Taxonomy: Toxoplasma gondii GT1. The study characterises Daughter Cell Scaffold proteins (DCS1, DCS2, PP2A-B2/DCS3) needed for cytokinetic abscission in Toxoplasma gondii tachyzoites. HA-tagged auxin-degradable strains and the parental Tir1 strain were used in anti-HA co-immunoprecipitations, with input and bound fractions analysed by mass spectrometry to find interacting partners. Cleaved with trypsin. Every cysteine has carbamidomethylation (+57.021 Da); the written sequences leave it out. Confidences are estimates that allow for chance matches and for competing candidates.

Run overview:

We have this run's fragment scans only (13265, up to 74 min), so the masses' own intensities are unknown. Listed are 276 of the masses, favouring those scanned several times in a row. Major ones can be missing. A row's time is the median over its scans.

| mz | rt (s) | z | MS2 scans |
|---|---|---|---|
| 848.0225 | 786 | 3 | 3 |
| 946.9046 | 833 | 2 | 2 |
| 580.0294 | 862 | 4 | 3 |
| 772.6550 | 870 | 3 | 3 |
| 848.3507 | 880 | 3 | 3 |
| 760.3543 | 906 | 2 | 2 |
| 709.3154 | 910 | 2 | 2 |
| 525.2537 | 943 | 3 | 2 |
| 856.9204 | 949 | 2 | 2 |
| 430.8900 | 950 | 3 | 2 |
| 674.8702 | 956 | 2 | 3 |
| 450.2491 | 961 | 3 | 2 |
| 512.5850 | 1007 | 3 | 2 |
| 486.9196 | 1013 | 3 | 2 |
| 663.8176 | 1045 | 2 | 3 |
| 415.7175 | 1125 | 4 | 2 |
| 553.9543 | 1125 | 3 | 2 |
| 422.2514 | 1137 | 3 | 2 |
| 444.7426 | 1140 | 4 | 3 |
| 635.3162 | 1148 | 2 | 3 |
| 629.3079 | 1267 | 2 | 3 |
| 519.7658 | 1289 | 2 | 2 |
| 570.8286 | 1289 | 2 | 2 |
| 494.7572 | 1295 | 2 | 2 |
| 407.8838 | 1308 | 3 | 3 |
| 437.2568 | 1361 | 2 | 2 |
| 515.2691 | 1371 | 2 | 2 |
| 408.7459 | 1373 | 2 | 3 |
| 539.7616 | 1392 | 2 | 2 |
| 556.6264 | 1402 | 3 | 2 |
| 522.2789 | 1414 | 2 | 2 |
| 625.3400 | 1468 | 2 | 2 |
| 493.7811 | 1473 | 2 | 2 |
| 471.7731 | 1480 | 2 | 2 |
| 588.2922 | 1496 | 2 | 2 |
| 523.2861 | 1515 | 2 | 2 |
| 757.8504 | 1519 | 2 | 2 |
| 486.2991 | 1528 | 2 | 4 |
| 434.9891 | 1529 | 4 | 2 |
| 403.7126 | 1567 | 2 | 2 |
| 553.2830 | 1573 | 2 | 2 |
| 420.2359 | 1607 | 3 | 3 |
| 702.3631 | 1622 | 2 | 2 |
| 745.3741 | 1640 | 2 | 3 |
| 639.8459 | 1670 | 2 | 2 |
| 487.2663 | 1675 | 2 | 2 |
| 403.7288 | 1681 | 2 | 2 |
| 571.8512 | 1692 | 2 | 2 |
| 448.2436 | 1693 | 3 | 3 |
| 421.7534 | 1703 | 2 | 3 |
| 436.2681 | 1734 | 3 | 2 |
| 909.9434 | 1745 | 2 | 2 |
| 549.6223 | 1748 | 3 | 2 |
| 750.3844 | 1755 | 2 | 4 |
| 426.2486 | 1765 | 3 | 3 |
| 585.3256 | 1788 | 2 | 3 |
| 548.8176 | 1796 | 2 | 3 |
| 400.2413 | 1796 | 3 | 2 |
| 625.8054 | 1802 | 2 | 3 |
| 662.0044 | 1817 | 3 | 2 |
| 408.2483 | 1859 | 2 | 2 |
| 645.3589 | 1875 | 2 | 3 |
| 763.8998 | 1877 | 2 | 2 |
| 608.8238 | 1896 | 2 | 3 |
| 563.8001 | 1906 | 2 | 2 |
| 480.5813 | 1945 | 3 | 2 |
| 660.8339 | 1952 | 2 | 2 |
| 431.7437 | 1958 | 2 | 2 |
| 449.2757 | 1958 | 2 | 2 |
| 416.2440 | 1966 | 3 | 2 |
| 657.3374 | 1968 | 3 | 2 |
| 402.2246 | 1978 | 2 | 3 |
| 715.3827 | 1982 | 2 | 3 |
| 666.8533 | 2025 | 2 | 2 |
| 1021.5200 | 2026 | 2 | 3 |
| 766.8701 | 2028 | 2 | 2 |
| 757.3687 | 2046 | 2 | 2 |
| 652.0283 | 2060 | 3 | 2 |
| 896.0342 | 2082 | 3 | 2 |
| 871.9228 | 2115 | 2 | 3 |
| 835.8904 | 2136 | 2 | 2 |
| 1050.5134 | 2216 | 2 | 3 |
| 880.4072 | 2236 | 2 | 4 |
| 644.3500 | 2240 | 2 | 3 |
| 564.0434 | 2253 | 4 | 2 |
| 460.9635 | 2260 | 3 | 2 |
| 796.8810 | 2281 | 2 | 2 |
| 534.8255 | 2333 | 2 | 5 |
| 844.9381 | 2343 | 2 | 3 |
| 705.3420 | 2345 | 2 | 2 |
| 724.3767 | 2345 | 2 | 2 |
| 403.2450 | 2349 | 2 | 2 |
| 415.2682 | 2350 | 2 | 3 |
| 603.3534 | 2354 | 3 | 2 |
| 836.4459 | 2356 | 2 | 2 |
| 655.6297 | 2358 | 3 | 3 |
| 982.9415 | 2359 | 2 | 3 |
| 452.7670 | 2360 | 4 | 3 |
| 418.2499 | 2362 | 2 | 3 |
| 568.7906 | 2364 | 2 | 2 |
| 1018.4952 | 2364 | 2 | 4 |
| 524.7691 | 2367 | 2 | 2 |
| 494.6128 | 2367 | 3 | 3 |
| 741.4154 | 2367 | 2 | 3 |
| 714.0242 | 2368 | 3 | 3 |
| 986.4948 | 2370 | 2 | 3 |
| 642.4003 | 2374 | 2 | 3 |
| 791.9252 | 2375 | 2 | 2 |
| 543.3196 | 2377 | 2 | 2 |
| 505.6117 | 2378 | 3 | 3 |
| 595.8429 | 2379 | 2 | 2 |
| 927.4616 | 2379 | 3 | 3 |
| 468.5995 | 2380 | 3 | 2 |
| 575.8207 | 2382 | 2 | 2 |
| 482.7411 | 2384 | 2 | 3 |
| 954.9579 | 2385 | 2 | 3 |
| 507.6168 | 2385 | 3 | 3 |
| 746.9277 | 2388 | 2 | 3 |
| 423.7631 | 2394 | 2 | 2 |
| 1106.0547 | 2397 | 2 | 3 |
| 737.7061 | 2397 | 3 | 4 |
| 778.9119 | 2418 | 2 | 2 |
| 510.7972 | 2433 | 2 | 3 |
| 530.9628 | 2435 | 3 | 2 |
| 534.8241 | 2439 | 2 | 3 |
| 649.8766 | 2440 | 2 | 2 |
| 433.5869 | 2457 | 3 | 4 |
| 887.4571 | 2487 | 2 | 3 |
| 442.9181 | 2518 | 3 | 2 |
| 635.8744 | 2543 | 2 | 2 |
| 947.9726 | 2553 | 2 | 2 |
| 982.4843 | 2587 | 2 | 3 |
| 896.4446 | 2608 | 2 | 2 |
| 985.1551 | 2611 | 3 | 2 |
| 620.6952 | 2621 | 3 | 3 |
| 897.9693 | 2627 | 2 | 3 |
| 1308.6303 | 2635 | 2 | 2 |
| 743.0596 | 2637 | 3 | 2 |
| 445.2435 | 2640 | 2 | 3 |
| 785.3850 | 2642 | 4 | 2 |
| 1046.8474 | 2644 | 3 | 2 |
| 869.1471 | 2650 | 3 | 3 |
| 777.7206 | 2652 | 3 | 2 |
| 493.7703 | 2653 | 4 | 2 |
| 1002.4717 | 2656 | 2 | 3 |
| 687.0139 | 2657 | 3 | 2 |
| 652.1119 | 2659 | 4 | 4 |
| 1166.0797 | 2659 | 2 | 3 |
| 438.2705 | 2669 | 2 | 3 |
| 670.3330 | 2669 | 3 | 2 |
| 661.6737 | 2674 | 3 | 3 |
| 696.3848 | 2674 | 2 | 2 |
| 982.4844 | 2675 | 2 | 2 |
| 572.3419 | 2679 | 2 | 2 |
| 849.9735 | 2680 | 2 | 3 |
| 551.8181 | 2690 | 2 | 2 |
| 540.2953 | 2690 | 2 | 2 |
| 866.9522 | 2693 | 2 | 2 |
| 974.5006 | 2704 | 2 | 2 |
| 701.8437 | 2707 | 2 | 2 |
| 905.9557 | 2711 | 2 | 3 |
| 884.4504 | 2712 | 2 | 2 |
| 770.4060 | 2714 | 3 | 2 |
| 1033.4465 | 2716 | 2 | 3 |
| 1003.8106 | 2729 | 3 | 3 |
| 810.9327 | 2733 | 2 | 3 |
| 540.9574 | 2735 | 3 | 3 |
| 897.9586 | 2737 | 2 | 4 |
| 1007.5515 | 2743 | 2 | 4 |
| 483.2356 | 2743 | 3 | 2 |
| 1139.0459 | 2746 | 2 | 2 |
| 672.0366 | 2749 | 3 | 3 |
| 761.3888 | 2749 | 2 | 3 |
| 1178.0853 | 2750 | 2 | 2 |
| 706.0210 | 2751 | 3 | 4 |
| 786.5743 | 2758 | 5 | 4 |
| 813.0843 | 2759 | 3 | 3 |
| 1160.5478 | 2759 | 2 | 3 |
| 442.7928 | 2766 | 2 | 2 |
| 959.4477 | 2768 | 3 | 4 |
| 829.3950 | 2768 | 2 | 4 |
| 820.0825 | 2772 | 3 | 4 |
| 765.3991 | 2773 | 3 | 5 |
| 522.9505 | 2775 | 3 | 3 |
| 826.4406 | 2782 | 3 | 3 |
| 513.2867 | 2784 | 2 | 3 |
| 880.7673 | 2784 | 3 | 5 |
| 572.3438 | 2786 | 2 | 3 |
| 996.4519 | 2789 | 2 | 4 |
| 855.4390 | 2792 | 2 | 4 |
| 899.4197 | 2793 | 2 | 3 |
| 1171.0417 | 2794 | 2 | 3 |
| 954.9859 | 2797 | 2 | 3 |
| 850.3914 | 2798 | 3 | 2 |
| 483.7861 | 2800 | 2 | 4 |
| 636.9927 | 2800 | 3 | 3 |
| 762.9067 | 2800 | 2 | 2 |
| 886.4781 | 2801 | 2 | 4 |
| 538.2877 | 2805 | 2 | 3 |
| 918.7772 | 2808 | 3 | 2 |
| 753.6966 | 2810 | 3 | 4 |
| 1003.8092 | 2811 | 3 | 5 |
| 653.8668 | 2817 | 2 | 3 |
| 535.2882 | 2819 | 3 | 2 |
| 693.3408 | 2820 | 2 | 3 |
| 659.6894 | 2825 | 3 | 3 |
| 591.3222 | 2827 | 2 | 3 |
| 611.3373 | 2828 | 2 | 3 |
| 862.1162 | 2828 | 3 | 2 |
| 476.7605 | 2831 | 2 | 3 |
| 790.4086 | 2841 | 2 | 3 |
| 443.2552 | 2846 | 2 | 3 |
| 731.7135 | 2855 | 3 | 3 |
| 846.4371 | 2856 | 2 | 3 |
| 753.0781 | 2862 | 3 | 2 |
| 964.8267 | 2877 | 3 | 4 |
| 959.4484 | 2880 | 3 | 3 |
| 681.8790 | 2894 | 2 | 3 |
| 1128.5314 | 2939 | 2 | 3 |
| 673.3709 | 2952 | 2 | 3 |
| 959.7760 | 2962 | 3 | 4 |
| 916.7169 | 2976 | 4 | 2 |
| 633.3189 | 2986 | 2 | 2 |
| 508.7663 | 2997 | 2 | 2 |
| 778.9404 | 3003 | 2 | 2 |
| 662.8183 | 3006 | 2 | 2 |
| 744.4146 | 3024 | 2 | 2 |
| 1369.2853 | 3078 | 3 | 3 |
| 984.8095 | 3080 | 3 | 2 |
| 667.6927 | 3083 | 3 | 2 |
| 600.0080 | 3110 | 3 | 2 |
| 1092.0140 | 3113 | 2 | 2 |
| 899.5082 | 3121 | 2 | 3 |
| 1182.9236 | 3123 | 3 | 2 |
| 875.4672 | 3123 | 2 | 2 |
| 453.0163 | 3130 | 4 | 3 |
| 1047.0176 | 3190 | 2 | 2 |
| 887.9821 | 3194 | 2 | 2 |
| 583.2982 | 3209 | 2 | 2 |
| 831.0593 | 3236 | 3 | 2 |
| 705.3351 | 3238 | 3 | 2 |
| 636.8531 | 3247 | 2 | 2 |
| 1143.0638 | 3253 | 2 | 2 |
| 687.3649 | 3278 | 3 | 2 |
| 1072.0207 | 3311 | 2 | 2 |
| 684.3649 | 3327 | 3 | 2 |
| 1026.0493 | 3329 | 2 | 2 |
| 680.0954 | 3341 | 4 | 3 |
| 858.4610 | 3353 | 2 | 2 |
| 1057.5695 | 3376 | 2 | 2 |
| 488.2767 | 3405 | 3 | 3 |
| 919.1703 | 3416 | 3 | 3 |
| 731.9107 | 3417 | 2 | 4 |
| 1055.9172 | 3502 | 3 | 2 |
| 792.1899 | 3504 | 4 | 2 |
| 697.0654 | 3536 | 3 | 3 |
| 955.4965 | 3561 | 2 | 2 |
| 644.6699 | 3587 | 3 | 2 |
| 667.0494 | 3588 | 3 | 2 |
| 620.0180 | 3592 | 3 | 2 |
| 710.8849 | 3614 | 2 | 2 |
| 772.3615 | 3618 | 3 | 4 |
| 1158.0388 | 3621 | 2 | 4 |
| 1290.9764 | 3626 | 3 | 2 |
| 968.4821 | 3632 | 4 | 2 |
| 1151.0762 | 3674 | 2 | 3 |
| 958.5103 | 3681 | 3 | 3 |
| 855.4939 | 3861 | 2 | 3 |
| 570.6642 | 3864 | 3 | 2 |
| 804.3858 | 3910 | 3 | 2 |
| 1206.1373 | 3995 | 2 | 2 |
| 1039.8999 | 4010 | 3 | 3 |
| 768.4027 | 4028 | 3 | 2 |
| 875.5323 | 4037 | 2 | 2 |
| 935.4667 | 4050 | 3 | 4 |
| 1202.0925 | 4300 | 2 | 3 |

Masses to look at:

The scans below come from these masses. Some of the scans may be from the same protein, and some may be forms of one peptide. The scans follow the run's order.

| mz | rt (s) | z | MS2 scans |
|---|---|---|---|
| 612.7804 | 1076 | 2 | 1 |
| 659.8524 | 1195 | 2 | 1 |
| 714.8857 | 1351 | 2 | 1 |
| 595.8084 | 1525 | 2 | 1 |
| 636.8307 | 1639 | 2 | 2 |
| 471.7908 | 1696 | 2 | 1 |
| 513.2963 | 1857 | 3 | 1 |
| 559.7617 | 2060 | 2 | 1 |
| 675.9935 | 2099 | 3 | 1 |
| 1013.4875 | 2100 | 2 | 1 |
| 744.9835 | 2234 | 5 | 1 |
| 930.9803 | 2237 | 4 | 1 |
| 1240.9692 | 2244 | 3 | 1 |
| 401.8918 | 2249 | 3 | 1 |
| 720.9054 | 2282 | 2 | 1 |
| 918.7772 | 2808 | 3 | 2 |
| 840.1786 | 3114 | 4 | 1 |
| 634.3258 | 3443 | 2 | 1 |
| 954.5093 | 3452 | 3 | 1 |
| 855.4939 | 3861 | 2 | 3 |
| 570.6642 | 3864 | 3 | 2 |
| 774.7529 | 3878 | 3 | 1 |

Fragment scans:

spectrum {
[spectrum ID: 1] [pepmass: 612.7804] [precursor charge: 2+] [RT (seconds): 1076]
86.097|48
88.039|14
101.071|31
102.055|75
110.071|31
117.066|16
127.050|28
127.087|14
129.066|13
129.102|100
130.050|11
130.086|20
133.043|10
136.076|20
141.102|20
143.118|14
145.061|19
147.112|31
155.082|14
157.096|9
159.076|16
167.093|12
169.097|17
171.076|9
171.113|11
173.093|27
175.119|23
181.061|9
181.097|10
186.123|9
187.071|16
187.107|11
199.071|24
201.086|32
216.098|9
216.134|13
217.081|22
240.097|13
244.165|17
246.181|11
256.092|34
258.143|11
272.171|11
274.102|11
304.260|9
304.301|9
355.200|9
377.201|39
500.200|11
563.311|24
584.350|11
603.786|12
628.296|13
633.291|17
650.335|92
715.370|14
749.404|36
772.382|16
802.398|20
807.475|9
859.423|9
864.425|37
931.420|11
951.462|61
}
Proposed peptide: GSESDVSSVTEK - 99%
Protein: protein geranylgeranyltransferase type II (TGGT1_214170, S7UQ77)
Fragment assignments: 147.112 is y1; 377.201 is y3; 563.311 is y5; 650.335 is y6; 749.404 is y7; 864.425 is y8; 951.462 is y9; 145.061 is b2; 274.102 is b3; 129.102 is y1-H2O; 130.086 is y1-NH3; 258.143 is y2-H2O; 127.050 is b2-H2O; 256.092 is b3-H2O; 117.066 is a2; 88.039 is D immonium; 102.055 is E immonium

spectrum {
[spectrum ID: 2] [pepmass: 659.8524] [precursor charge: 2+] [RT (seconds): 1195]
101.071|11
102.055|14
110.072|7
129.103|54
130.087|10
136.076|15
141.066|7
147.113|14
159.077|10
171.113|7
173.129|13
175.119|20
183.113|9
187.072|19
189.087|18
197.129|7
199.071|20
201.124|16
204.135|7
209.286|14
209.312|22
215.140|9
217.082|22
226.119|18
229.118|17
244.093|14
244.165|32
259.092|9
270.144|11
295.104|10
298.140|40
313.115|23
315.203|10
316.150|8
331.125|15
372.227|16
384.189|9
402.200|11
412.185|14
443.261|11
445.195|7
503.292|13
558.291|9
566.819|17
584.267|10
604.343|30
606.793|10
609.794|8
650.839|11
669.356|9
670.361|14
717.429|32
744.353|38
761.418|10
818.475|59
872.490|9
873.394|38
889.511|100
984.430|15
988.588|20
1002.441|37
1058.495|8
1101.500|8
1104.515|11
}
Proposed peptide: ADGSVATLTAERK - 99%
Protein: ribose-5-phosphate isomerase (TGGT1_239310, S7US48)
Fragment assignments: 147.113 is y1; 503.292 is y4; 604.343 is y5; 717.429 is y6; 818.475 is y7; 889.511 is y8; 988.588 is y9; 566.819 is y11++; 187.072 is b2; 244.093 is b3; 331.125 is b4; 129.103 is y1-H2O; 130.087 is y1-NH3; 872.490 is y8-NH3; 313.115 is b4-H2O; 412.185 is b5-H2O; 584.267 is b7-H2O; 159.077 is a2; 102.055 is E immonium

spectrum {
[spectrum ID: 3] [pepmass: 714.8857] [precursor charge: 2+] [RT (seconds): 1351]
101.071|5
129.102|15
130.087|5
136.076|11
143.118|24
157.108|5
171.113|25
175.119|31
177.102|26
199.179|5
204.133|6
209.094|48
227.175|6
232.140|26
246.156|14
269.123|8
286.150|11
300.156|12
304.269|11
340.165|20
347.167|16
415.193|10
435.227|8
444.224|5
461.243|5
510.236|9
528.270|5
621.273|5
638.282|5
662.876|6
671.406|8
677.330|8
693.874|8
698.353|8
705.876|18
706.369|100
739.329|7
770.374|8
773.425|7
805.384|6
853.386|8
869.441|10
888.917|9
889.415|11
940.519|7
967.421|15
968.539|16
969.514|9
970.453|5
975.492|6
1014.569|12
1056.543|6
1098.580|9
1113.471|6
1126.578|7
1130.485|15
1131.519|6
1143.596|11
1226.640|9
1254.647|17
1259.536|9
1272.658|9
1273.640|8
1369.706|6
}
Proposed peptide: REELQNVVSAQR - 99%
Protein: 60S ribosomal protein L36 (TGGT1_238250, A0A125YHS1)
Fragment assignments: 175.119 is y1; 461.243 is y4; 773.425 is y7; 1014.569 is y9; 1143.596 is y10; 1272.658 is y11; 286.150 is b2; 415.193 is b3; 528.270 is b4; 770.374 is b6; 869.441 is b7; 435.227 is b7++; 1126.578 is b10; 1254.647 is b11; 157.108 is y1-H2O; 444.224 is y4-NH3; 269.123 is b2-NH3; 1098.580 is a10; 1226.640 is a11; 705.876 is precursor-H2O++; 706.369 is precursor-NH3++; 101.071 is Q immonium

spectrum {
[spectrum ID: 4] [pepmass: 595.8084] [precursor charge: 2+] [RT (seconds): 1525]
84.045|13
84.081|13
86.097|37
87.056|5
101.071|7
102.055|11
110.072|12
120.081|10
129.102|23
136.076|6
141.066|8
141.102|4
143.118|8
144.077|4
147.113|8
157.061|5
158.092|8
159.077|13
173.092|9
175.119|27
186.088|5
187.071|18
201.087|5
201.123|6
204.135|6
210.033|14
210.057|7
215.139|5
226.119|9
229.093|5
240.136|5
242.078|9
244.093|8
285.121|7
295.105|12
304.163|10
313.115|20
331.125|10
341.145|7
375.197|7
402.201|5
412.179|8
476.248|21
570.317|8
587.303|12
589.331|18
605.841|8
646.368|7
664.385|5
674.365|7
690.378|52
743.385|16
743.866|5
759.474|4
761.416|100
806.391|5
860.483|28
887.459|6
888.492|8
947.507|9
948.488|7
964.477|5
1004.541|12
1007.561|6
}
Relative to scan 2, the neutral mass is about 128.09 Da lighter. The peaks in common include that scan's b2, b3 and b4. Moved by the same mass: that scan's y4 to 375.197 (y3 here), y5 to 476.248 (y4 here), y6 to 589.331 (y5 here), y7 to 690.378 (y6 here), y8 to 761.416 (y7 here).
Proposed peptide: ADGSVATLTAER - 99%
Protein: ribose-5-phosphate isomerase (TGGT1_239310, S7US48)
Fragment assignments: 175.119 is y1; 304.163 is y2; 375.197 is y3; 476.248 is y4; 589.331 is y5; 690.378 is y6; 761.416 is y7; 860.483 is y8; 947.507 is y9; 1004.541 is y10; 187.071 is b2; 244.093 is b3; 331.125 is b4; 158.092 is y1-NH3; 313.115 is b4-H2O; 412.179 is b5-H2O; 159.077 is a2; 173.092 is internal AT; 201.087 is internal AE; 215.139 is internal TL; 84.045 is E-H2O immonium; 86.097 is L/I immonium; 102.055 is E immonium

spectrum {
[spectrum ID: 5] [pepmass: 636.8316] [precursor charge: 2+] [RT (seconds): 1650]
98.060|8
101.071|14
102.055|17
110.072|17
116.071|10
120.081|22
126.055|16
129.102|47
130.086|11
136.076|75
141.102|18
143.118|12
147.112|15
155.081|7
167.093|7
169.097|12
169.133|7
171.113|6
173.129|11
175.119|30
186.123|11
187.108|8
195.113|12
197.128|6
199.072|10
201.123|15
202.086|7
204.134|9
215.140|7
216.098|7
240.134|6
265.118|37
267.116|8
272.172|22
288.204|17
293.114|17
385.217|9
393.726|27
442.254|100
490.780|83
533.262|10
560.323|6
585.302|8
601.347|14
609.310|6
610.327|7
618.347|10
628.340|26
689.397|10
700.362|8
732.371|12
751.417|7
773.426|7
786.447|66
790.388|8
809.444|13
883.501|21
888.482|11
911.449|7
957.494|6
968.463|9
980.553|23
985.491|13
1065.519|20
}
Proposed peptide: YEPPPAASTALR - 99%
Protein: NUC153 domain-containing protein (TGGT1_271100, S7V455)
Fragment assignments: 175.119 is y1; 288.204 is y2; 689.397 is y7; 786.447 is y8; 393.726 is y8++; 883.501 is y9; 442.254 is y9++; 980.553 is y10; 490.780 is y10++; 293.114 is b2; 385.217 is y8-NH3++; 265.118 is a2; 141.102 is internal PA-CO; 169.097 is internal PA; 195.113 is internal PP; 240.134 is internal PAA; 102.055 is E immonium; 136.076 is Y immonium

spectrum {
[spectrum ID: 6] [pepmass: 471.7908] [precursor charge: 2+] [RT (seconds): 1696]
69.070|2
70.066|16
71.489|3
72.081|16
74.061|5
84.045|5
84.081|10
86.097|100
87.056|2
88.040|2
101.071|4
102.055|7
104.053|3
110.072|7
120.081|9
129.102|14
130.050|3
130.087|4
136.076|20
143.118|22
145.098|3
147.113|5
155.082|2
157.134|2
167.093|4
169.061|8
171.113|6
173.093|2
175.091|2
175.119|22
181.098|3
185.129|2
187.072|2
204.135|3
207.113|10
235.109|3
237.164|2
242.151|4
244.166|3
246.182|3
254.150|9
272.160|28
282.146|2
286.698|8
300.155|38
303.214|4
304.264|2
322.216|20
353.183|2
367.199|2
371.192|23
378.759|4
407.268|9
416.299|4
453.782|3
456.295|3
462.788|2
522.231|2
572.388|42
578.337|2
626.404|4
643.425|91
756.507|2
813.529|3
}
Proposed peptide: [Acetyl]-SGIAVGLKR - 99%
Protein: 60S ribosomal protein L36 (TGGT1_238250, A0A125YHS1)
Fragment assignments: 175.119 is y1; 303.214 is y2; 416.299 is y3; 237.164 is y4++; 572.388 is y5; 286.698 is y5++; 643.425 is y6; 322.216 is y6++; 756.507 is y7; 378.759 is y7++; 813.529 is y8; 407.268 is y8++; 130.050 is b1; 187.072 is b2; 300.155 is b3; 371.192 is b4; 456.295 is y4-NH3; 626.404 is y6-NH3; 169.061 is b2-H2O; 282.146 is b3-H2O; 353.183 is b4-H2O; 102.055 is a1; 272.160 is a3; 462.788 is precursor-H2O++; 143.118 is internal GI-CO; 157.134 is internal IA-CO; 171.113 is internal GI; 185.129 is internal IA; 242.151 is internal GIA; 72.081 is V immonium; 84.081 is K-NH3 immonium; 86.097 is L/I immonium

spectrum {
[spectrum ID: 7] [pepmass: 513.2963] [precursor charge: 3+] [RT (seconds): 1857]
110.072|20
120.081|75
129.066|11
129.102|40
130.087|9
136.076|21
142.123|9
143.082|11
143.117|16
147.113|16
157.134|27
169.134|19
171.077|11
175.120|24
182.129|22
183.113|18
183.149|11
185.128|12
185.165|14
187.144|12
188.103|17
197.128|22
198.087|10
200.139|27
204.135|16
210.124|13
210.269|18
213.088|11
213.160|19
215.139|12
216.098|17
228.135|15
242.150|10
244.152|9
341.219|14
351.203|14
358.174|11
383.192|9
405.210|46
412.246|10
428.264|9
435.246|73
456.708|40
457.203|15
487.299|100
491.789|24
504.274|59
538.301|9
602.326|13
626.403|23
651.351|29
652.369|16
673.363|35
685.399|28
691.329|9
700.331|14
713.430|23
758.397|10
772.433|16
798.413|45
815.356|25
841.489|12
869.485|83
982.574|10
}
Proposed peptide: NTQLVLPVADPSKR - 99%
Protein: Uncharacterized protein (TGGT1_263850, S7UXI4)
Fragment assignments: 175.120 is y1; 487.299 is y4; 244.152 is y4++; 602.326 is y5; 673.363 is y6; 772.433 is y7; 869.485 is y8; 435.246 is y8++; 982.574 is y9; 491.789 is y9++; 216.098 is b2; 198.087 is b2-H2O; 538.301 is b5-H2O; 652.369 is b6-NH3; 188.103 is a2; 341.219 is internal QLV; 383.192 is internal PVAD

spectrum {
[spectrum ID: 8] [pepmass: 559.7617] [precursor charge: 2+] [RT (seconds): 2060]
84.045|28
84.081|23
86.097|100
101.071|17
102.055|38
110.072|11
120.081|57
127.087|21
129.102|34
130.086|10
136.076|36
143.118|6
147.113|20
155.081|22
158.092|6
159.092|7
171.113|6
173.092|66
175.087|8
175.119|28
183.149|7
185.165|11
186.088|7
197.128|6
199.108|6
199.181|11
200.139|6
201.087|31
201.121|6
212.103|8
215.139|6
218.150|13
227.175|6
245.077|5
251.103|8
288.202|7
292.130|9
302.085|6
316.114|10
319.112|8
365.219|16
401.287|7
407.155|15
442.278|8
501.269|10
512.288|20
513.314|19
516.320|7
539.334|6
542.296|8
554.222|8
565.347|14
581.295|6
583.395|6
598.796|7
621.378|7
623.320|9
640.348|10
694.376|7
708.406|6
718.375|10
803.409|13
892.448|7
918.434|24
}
Proposed peptide: AEDYQFFAK - 99%
Protein: Putative U2 small nuclear ribonucleoprotein family protein (TGGT1_205010, S7UUF2)
Fragment assignments: 147.113 is y1; 218.150 is y2; 365.219 is y3; 512.288 is y4; 640.348 is y5; 803.409 is y6; 918.434 is y7; 201.087 is b2; 316.114 is b3; 129.102 is y1-H2O; 130.086 is y1-NH3; 200.139 is y2-H2O; 201.121 is y2-NH3; 623.320 is y5-NH3; 173.092 is a2; 407.155 is internal DYQ; 554.222 is internal DYQF; 84.045 is E-H2O immonium; 84.081 is K-NH3 immonium; 101.071 is Q immonium; 102.055 is E immonium; 120.081 is F immonium; 136.076 is Y immonium

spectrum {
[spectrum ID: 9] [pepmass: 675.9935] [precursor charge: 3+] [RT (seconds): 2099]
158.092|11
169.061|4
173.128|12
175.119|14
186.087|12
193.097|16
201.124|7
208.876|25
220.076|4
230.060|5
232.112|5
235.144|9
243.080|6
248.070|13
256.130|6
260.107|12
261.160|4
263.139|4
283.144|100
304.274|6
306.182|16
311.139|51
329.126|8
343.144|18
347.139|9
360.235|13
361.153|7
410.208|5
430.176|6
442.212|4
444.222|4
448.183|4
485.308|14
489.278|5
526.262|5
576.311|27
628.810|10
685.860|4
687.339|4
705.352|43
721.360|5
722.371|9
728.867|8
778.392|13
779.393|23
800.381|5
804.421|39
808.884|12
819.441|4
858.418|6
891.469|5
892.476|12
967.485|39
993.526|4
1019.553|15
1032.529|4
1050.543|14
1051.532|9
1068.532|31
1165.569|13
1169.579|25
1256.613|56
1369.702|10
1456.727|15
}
Proposed peptide: FYVCSISTTYVESEGKR - 99%
Protein: Uncharacterized protein (TGGT1_263850, S7UXI4)
Fragment assignments: 175.119 is y1; 360.235 is y3; 489.278 is y4; 576.311 is y5; 705.352 is y6; 804.421 is y7; 967.485 is y8; 1068.532 is y9; 1169.579 is y10; 1256.613 is y11; 628.810 is y11++; 1369.702 is y12; 1456.727 is y13; 728.867 is y13++; 808.884 is y14++; 858.418 is y15++; 311.139 is b2; 410.208 is b3; 158.092 is y1-NH3; 687.339 is y6-H2O; 526.262 is y9-NH3++; 283.144 is a2; 173.128 is internal SI-CO; 201.124 is internal SI; 220.076 is internal CS-CO; 230.060 is internal CS-H2O; 232.112 is internal VC-CO; 235.144 is internal YV-CO; 248.070 is internal CS; 260.107 is internal VC; 263.139 is internal YV; 329.126 is internal VCS-H2O; 343.144 is internal CSI-H2O; 347.139 is internal VCS; 361.153 is internal CSI; 448.183 is internal CSIS

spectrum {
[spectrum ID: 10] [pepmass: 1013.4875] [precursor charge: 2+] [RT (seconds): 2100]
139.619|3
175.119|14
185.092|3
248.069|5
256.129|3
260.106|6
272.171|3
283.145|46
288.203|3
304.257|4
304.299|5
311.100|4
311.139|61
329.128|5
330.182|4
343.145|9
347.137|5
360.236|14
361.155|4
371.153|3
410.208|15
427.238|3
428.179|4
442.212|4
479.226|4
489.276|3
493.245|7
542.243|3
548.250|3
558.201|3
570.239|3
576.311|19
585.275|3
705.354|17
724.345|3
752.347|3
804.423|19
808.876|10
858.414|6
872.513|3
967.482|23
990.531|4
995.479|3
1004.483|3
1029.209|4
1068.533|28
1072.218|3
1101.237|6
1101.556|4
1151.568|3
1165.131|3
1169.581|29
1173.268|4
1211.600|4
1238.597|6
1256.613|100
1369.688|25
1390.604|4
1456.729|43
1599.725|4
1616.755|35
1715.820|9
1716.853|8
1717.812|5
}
The same neutral mass as scan 9, at another charge and at about the same time. Recurring here: that scan's y8, y9, y10, y11, y12, y13, y14++ and y15++.
Proposed peptide: FYVCSISTTYVESEGKR - 99%
Protein: Uncharacterized protein (TGGT1_263850, S7UXI4)
Fragment assignments: 175.119 is y1; 360.236 is y3; 489.276 is y4; 576.311 is y5; 705.354 is y6; 804.423 is y7; 967.482 is y8; 1068.533 is y9; 1169.581 is y10; 1256.613 is y11; 1369.688 is y12; 1456.729 is y13; 1616.755 is y14; 808.876 is y14++; 1715.820 is y15; 858.414 is y15++; 311.139 is b2; 410.208 is b3; 570.239 is b4; 1151.568 is y10-H2O; 1238.597 is y11-H2O; 1599.725 is y14-NH3; 752.347 is b6-H2O; 283.145 is a2; 542.243 is a4; 1004.483 is precursor-H2O++; 248.069 is internal CS; 260.106 is internal VC; 329.128 is internal VCS-H2O; 343.145 is internal CSI-H2O; 347.137 is internal VCS; 361.155 is internal CSI

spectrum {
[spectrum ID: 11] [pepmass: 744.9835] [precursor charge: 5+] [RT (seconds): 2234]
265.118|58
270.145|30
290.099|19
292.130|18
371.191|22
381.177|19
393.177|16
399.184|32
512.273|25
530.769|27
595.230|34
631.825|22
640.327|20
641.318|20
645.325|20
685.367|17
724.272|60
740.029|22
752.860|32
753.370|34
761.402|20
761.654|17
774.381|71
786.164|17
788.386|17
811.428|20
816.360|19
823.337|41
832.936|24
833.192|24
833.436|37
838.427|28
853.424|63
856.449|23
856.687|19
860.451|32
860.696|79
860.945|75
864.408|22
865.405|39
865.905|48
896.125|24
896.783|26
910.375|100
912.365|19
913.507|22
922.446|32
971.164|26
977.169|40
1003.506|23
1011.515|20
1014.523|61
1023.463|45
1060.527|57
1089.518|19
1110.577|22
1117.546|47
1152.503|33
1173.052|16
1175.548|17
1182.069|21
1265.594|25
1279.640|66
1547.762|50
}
Proposed peptide: TYQSTVLELKPVQGGDESIKPGKLELSVECCQK - 99%
Protein: Uncharacterized protein (TGGT1_263850, S7UXI4)
Fragment assignments: 595.230 is y4; 724.272 is y5; 823.337 is y6; 910.375 is y7; 1023.463 is y8; 1152.503 is y9; 1265.594 is y10; 1547.762 is y13; 774.381 is y13++; 838.427 is y14++; 1060.527 is y18++; 1117.546 is y20++; 1279.640 is y23++; 853.424 is y23+++; 896.125 is y24+++; 1014.523 is y27+++; 265.118 is b2; 393.177 is b3; 922.446 is b8; 1173.052 is y21-NH3++; 292.130 is internal YQ

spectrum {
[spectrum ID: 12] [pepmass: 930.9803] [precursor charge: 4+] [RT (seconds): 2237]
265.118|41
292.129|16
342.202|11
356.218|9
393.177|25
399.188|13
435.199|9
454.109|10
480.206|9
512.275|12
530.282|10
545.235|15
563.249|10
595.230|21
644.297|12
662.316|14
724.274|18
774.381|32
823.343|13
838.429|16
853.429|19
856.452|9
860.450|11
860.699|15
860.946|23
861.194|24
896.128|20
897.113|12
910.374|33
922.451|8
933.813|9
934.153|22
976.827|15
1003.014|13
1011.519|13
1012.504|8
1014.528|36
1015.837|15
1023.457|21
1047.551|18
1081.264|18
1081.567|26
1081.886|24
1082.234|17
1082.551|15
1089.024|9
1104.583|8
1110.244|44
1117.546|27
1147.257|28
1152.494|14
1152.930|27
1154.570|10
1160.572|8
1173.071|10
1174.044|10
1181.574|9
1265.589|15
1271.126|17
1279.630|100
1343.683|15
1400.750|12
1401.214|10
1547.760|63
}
The same neutral mass as scan 11, at another charge and at about the same time. Shared peaks include that scan's y13, y13++, y14++, y20++, y23++, y23+++, y24+++ and y27+++.
Proposed peptide: TYQSTVLELKPVQGGDESIKPGKLELSVECCQK - 99%
Protein: Uncharacterized protein (TGGT1_263850, S7UXI4)
Fragment assignments: 435.199 is y3; 595.230 is y4; 724.274 is y5; 823.343 is y6; 910.374 is y7; 1023.457 is y8; 1152.494 is y9; 1265.589 is y10; 1547.760 is y13; 774.381 is y13++; 838.429 is y14++; 1003.014 is y17++; 1089.024 is y19++; 1117.546 is y20++; 1181.574 is y21++; 1279.630 is y23++; 853.429 is y23+++; 1343.683 is y24++; 896.128 is y24+++; 933.813 is y25+++; 976.827 is y26+++; 1014.528 is y27+++; 1047.551 is y28+++; 1110.244 is y30+++; 1152.930 is y31+++; 265.118 is b2; 393.177 is b3; 480.206 is b4; 922.451 is b8; 1173.071 is y21-NH3++; 1271.126 is y23-NH3++; 563.249 is b5-H2O; 662.316 is b6-H2O; 292.129 is internal YQ; 342.202 is internal VLE; 356.218 is internal LEL; 934.153 is y25+++ iso1

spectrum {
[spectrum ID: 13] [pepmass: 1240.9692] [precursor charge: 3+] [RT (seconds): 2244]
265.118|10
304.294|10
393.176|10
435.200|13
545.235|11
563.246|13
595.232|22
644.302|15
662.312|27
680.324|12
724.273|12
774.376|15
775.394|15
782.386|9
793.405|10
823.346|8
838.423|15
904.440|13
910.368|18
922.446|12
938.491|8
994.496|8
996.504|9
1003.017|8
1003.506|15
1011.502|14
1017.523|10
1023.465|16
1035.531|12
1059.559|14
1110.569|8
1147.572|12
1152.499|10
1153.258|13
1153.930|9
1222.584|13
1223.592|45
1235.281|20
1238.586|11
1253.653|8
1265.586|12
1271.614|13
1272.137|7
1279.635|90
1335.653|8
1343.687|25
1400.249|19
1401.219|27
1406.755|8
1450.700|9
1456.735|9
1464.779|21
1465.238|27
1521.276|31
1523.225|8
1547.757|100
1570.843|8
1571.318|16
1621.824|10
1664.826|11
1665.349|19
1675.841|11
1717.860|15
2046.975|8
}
Same neutral mass as scan 11, in a different charge state and at about the same time. Shared peaks include that scan's y7, y8, y9, y10, y13, y13++, y14++ and y23++.
Proposed peptide: TYQSTVLELKPVQGGDESIKPGKLELSVECCQK - 99%
Protein: Uncharacterized protein (TGGT1_263850, S7UXI4)
Fragment assignments: 435.200 is y3; 595.232 is y4; 724.273 is y5; 823.346 is y6; 910.368 is y7; 1023.465 is y8; 1152.499 is y9; 1265.586 is y10; 1450.700 is y12; 1547.757 is y13; 774.376 is y13++; 1675.841 is y14; 838.423 is y14++; 938.491 is y16++; 1003.017 is y17++; 1279.635 is y23++; 1343.687 is y24++; 1400.249 is y25++; 1521.276 is y27++; 1570.843 is y28++; 265.118 is b2; 393.176 is b3; 680.324 is b6; 793.405 is b7; 922.446 is b8; 1035.531 is b9; 994.496 is y17-NH3++; 1222.584 is y22-NH3++; 563.246 is b5-H2O; 662.312 is b6-H2O; 775.394 is b7-H2O; 904.440 is b8-H2O; 1017.523 is b9-H2O; 1235.281 is precursor-NH3+++

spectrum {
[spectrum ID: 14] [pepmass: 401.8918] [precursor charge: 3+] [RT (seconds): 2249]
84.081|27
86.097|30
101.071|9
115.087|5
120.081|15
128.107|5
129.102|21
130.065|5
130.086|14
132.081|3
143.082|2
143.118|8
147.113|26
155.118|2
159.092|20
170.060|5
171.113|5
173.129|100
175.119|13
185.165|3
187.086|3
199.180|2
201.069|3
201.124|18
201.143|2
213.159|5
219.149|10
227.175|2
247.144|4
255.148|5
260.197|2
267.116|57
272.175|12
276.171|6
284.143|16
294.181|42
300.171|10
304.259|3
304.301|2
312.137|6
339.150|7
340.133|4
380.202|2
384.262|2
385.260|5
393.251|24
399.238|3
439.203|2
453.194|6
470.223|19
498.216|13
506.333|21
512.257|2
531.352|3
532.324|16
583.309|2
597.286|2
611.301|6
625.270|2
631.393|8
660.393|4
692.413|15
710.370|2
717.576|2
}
Proposed peptide: no confident match

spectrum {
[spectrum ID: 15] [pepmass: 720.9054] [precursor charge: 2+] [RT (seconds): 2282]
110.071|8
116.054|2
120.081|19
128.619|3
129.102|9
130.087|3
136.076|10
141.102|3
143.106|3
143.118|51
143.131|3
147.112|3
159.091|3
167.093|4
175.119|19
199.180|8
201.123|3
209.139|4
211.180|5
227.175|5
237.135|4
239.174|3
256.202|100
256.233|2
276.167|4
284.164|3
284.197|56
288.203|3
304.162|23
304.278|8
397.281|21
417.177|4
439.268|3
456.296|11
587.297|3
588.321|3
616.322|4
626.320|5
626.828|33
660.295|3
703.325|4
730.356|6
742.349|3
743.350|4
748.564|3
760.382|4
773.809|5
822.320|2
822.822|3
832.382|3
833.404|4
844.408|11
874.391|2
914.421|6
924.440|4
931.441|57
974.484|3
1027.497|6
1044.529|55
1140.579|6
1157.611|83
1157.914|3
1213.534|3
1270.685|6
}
Proposed peptide: no peptide assigned

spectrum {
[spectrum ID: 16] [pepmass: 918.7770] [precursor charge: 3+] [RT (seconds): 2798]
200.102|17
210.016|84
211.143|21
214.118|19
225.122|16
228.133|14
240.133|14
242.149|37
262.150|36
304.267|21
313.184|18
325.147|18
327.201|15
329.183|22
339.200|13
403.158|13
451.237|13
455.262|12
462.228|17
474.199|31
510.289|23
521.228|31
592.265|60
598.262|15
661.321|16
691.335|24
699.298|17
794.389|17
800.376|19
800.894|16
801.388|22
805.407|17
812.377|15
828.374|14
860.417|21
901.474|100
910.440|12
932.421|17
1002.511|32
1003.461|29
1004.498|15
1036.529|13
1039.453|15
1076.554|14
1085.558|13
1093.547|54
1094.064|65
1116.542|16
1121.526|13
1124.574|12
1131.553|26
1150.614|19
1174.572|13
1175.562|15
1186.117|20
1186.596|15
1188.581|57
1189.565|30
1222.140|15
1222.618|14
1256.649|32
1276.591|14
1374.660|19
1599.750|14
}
Proposed peptide: WDTPLQAGGQTPGAWGETPLVAGSDSR - 90%
Protein: Putative U2 small nuclear ribonucleoprotein family protein (TGGT1_205010, S7UUF2)
Fragment assignments: 262.150 is y2; 521.228 is y5; 592.265 is y6; 691.335 is y7; 901.474 is y9; 451.237 is y9++; 1002.511 is y10; 1131.553 is y11; 1188.581 is y12; 1374.660 is y13; 1599.750 is y16; 800.376 is y16++; 403.158 is b3; 812.377 is b7; 794.389 is b7-H2O; 228.133 is internal VAG; 313.184 is internal LQA; 339.200 is internal PLQ; 474.199 is internal WGET; 598.262 is internal PGAWGE

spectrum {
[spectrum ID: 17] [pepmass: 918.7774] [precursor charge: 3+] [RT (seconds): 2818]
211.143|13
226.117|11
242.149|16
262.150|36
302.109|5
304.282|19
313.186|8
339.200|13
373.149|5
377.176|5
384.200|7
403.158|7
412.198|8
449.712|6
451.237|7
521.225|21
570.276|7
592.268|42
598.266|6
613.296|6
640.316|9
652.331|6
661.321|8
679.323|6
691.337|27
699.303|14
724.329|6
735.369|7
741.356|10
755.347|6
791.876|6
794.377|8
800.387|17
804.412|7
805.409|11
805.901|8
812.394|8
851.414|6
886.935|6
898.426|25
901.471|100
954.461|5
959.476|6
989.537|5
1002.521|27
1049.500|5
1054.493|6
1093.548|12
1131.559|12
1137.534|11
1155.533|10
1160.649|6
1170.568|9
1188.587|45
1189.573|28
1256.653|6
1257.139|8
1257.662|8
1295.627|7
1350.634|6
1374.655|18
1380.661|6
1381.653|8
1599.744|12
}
Same precursor as scan 16 and at about the same time. Shared peaks include that scan's y7, y9, y9++, y10, y11, y12, y13 and y16++.
Proposed peptide: WDTPLQAGGQTPGAWGETPLVAGSDSR - 99%
Protein: Putative U2 small nuclear ribonucleoprotein family protein (TGGT1_205010, S7UUF2)
Fragment assignments: 262.150 is y2; 377.176 is y3; 521.225 is y5; 592.268 is y6; 691.337 is y7; 804.412 is y8; 901.471 is y9; 451.237 is y9++; 1002.521 is y10; 1131.559 is y11; 1188.587 is y12; 1374.655 is y13; 800.387 is y16++; 302.109 is b2; 403.158 is b3; 613.296 is b5; 741.356 is b6; 812.394 is b7; 1054.493 is b10; 1155.533 is b11; 1380.661 is b14; 1170.568 is y12-H2O; 679.323 is y13-NH3++; 791.876 is y16-NH3++; 724.329 is b6-NH3; 794.377 is b7-H2O; 851.414 is b8-H2O; 1137.534 is b11-H2O; 211.143 is internal PL; 226.117 is internal PGA; 242.149 is internal LQ; 313.186 is internal LQA; 339.200 is internal PLQ; 373.149 is internal WGE; 412.198 is internal PGAW; 1381.653 is b14 iso1

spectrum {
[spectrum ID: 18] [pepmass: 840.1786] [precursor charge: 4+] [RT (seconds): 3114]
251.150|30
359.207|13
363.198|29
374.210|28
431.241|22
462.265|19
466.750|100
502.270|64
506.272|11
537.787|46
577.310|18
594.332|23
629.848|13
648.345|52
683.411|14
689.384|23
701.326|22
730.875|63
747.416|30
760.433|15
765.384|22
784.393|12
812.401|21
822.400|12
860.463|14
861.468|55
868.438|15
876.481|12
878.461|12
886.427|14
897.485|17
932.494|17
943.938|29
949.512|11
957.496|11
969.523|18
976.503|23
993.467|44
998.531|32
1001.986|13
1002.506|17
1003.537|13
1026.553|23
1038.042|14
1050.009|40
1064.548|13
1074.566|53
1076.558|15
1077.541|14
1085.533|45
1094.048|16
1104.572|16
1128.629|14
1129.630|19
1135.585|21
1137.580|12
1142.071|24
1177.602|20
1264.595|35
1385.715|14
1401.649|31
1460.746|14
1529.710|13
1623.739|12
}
Proposed peptide: HLPSAAAVNAAALALVDELQHCQDTANLVSTR selected as M+1 - 99%
Protein: Pumilio-family RNA binding repeat-containing protein (TGGT1_260600, S7UYD1)
Fragment assignments: 363.198 is y3; 462.265 is y4; 689.384 is y6; 760.433 is y7; 976.503 is y9; 1104.572 is y10; 1264.595 is y11; 1401.649 is y12; 701.326 is y12++; 1529.710 is y13; 886.427 is y15++; 943.938 is y16++; 993.467 is y17++; 1050.009 is y18++; 1085.533 is y19++; 1142.071 is y20++; 1177.602 is y21++; 251.150 is b2; 506.272 is b5; 577.310 is b6; 648.345 is b7; 747.416 is b8; 374.210 is b8++; 861.468 is b9; 932.494 is b10; 466.750 is b10++; 1003.537 is b11; 502.270 is b11++; 1074.566 is b12; 537.787 is b12++; 594.332 is b13++; 629.848 is b14++; 969.523 is b20-H2O++; 1038.042 is b21-H2O++

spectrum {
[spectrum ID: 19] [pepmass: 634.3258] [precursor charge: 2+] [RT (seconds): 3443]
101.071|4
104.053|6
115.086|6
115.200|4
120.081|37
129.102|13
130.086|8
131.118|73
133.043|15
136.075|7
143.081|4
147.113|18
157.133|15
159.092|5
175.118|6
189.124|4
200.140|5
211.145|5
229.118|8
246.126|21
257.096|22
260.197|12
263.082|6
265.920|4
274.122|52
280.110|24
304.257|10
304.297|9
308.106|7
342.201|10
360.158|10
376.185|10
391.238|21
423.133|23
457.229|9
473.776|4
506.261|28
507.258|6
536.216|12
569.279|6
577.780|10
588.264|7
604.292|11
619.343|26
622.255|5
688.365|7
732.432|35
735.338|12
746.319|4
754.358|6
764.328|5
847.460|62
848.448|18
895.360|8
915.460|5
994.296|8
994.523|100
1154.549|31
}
Proposed peptide: ICFDLLDMLK - 99%
Protein: Putative U2 small nuclear ribonucleoprotein family protein (TGGT1_205010, S7UUF2)
Fragment assignments: 147.113 is y1; 260.197 is y2; 391.238 is y3; 506.261 is y4; 619.343 is y5; 732.432 is y6; 847.460 is y7; 994.523 is y8; 1154.549 is y9; 577.780 is y9++; 274.122 is b2; 536.216 is b4; 129.102 is y1-H2O; 130.086 is y1-NH3; 246.126 is a2; 229.118 is internal DL; 280.110 is internal CF-CO; 308.106 is internal CF; 342.201 is internal DLL; 360.158 is internal LDM; 376.185 is internal FDL; 423.133 is internal CFD; 457.229 is internal DLLD; 104.053 is M immonium; 120.081 is F immonium; 133.043 is C(cam) immonium

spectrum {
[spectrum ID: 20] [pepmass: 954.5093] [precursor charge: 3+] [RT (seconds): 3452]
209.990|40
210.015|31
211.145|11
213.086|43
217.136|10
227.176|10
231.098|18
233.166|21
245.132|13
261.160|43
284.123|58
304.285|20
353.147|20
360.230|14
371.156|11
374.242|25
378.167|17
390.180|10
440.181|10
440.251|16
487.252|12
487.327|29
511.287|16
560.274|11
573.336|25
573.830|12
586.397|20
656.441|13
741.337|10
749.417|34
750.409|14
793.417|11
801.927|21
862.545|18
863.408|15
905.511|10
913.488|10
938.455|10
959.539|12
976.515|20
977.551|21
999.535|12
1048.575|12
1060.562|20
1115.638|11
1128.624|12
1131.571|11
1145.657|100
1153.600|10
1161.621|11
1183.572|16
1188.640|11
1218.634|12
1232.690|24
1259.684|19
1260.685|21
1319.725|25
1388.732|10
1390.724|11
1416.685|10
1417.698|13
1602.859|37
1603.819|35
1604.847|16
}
Proposed peptide: LFVFGGQPLTGAAPDASSPADLYVLNLK - 99%
Protein: Ras family protein (TGGT1_249170, S7V0C3)
Fragment assignments: 374.242 is y3; 487.327 is y4; 586.397 is y5; 862.545 is y7; 1145.657 is y10; 573.336 is y10++; 1232.690 is y11; 1319.725 is y12; 1602.859 is y15; 801.927 is y15++; 261.160 is b2; 360.230 is b3; 959.539 is b9; 1188.640 is b12; 1259.684 is b13; 1128.624 is y10-NH3; 793.417 is y15-NH3++; 999.535 is y20-H2O++; 233.166 is a2; 211.145 is internal PL; 213.086 is internal PD; 284.123 is internal APD; 371.156 is internal PDAS; 390.180 is internal FGGQ; 440.251 is internal QPLT; 511.287 is internal PLTGAA; 560.274 is internal PADLY; 1260.685 is b13 iso1

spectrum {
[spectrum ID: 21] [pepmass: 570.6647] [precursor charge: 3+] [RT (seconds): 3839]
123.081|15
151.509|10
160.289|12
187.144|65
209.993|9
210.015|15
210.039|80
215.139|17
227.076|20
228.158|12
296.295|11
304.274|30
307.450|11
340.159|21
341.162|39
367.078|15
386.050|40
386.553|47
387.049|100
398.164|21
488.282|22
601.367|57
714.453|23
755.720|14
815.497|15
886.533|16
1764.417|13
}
Proposed peptide: TIGPQDVLATLLNNLK - 90%
Protein: Putative U2 small nuclear ribonucleoprotein family protein (TGGT1_205010, S7UUF2)
Fragment assignments: 488.282 is y4; 601.367 is y5; 714.453 is y6; 815.497 is y7; 886.533 is y8; 215.139 is b2; 187.144 is a2; 398.164 is internal GPQD

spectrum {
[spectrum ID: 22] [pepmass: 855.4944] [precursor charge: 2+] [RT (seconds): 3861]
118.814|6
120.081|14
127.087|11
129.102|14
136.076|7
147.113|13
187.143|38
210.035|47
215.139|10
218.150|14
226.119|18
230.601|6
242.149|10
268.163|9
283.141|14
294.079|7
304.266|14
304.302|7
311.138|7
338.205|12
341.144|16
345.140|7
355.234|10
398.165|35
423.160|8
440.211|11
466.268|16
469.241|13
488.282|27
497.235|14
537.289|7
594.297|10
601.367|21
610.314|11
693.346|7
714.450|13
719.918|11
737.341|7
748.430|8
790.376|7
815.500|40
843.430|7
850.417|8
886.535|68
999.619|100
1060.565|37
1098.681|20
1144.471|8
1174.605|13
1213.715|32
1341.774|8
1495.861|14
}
Same neutral mass as scan 21, at another charge and at about the same time. The peaks in common include scan 21's b2, y4, y5, y6, y7 and y8.
Proposed peptide: TIGPQDVLATLLNNLK - 99%
Protein: Putative U2 small nuclear ribonucleoprotein family protein (TGGT1_205010, S7UUF2)
Fragment assignments: 147.113 is y1; 488.282 is y4; 601.367 is y5; 714.450 is y6; 815.500 is y7; 886.535 is y8; 999.619 is y9; 1098.681 is y10; 1213.715 is y11; 1341.774 is y12; 719.918 is y13++; 748.430 is y14++; 215.139 is b2; 129.102 is y1-H2O; 187.143 is a2; 226.119 is internal PQ; 283.141 is internal GPQ; 341.144 is internal PQD; 398.165 is internal GPQD; 440.211 is internal PQDV

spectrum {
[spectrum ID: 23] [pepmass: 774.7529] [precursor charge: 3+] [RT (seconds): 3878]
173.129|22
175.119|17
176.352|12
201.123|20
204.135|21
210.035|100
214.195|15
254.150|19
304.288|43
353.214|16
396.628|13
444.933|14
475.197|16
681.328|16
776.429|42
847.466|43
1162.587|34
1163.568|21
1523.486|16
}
Proposed peptide: SIPGVVETGFFLDLASVCLIGK - 60%
Protein: ribose-5-phosphate isomerase (TGGT1_239310, S7US48), if the peptide is right
Fragment assignments: 204.135 is y2; 776.429 is y7; 847.466 is y8; 201.123 is b2; 173.129 is a2; 254.150 is internal PGV

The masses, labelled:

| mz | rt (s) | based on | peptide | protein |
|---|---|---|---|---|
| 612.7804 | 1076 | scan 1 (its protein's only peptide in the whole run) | GSESDVSSVTEK | protein geranylgeranyltransferase type II (S7UQ77) (rests on one peptide) |
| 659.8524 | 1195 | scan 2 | ADGSVATLTAERK | ribose-5-phosphate isomerase (S7US48) |
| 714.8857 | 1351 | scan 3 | REELQNVVSAQR | 60S ribosomal protein L36 (A0A125YHS1) |
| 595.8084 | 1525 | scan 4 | ADGSVATLTAER | ribose-5-phosphate isomerase (S7US48) |
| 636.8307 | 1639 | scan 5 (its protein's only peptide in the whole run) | YEPPPAASTALR | NUC153 domain-containing protein (S7V455) (rests on one peptide) |
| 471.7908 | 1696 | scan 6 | [Acetyl]-SGIAVGLKR | 60S ribosomal protein L36 (A0A125YHS1) |
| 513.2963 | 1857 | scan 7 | NTQLVLPVADPSKR | Uncharacterized protein (S7UXI4) |
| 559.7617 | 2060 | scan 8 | AEDYQFFAK | Putative U2 small nuclear ribonucleoprotein family protein (S7UUF2) |
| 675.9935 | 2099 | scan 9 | FYVCSISTTYVESEGKR | Uncharacterized protein (S7UXI4) |
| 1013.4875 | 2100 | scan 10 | FYVCSISTTYVESEGKR | Uncharacterized protein (S7UXI4) |
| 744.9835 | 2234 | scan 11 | TYQSTVLELKPVQGGDESIKPGKLELSVECCQK | Uncharacterized protein (S7UXI4) |
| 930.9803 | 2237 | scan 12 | TYQSTVLELKPVQGGDESIKPGKLELSVECCQK | Uncharacterized protein (S7UXI4) |
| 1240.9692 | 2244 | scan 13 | TYQSTVLELKPVQGGDESIKPGKLELSVECCQK | Uncharacterized protein (S7UXI4) |
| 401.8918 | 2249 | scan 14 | unknown | - |
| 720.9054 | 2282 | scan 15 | unknown | - |
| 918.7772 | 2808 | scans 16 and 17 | WDTPLQAGGQTPGAWGETPLVAGSDSR | Putative U2 small nuclear ribonucleoprotein family protein (S7UUF2) |
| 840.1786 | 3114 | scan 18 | HLPSAAAVNAAALALVDELQHCQDTANLVSTR selected as M+1 | Pumilio-family RNA binding repeat-containing protein (S7UYD1) |
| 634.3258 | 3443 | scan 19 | ICFDLLDMLK | Putative U2 small nuclear ribonucleoprotein family protein (S7UUF2) |
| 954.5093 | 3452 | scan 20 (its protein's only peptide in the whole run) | LFVFGGQPLTGAAPDASSPADLYVLNLK | Ras family protein (S7V0C3) (rests on one peptide) |
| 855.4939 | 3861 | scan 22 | TIGPQDVLATLLNNLK | Putative U2 small nuclear ribonucleoprotein family protein (S7UUF2) |
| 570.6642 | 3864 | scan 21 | TIGPQDVLATLLNNLK | Putative U2 small nuclear ribonucleoprotein family protein (S7UUF2) |
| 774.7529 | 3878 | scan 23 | SIPGVVETGFFLDLASVCLIGK (uncertain) | ribose-5-phosphate isomerase (S7US48), if the peptide is right |

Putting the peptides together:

- Scans 2 and 4: 2 peptides of ribose-5-phosphate isomerase (TGGT1_239310, S7US48). These scans cover residues 247-259 of its 259 residues. Scan 23 may belong here too.
- Scans 3 and 6: 2 peptides of 60S ribosomal protein L36 (TGGT1_238250, A0A125YHS1). These scans cover residues 2-10 and 87-98 of its 101 residues.
- Scans 7, 9, 10, 11, 12 and 13: 3 peptides of Uncharacterized protein (TGGT1_263850, S7UXI4). These scans cover residues 108-121, 124-140 and 162-194 of its 229 residues.
- Scans 8, 16, 17, 19, 21 and 22: 4 peptides of Putative U2 small nuclear ribonucleoprotein family protein (TGGT1_205010, S7UUF2). These scans cover residues 240-266, 550-558, 1140-1149 and 1169-1184 of its 1386 residues.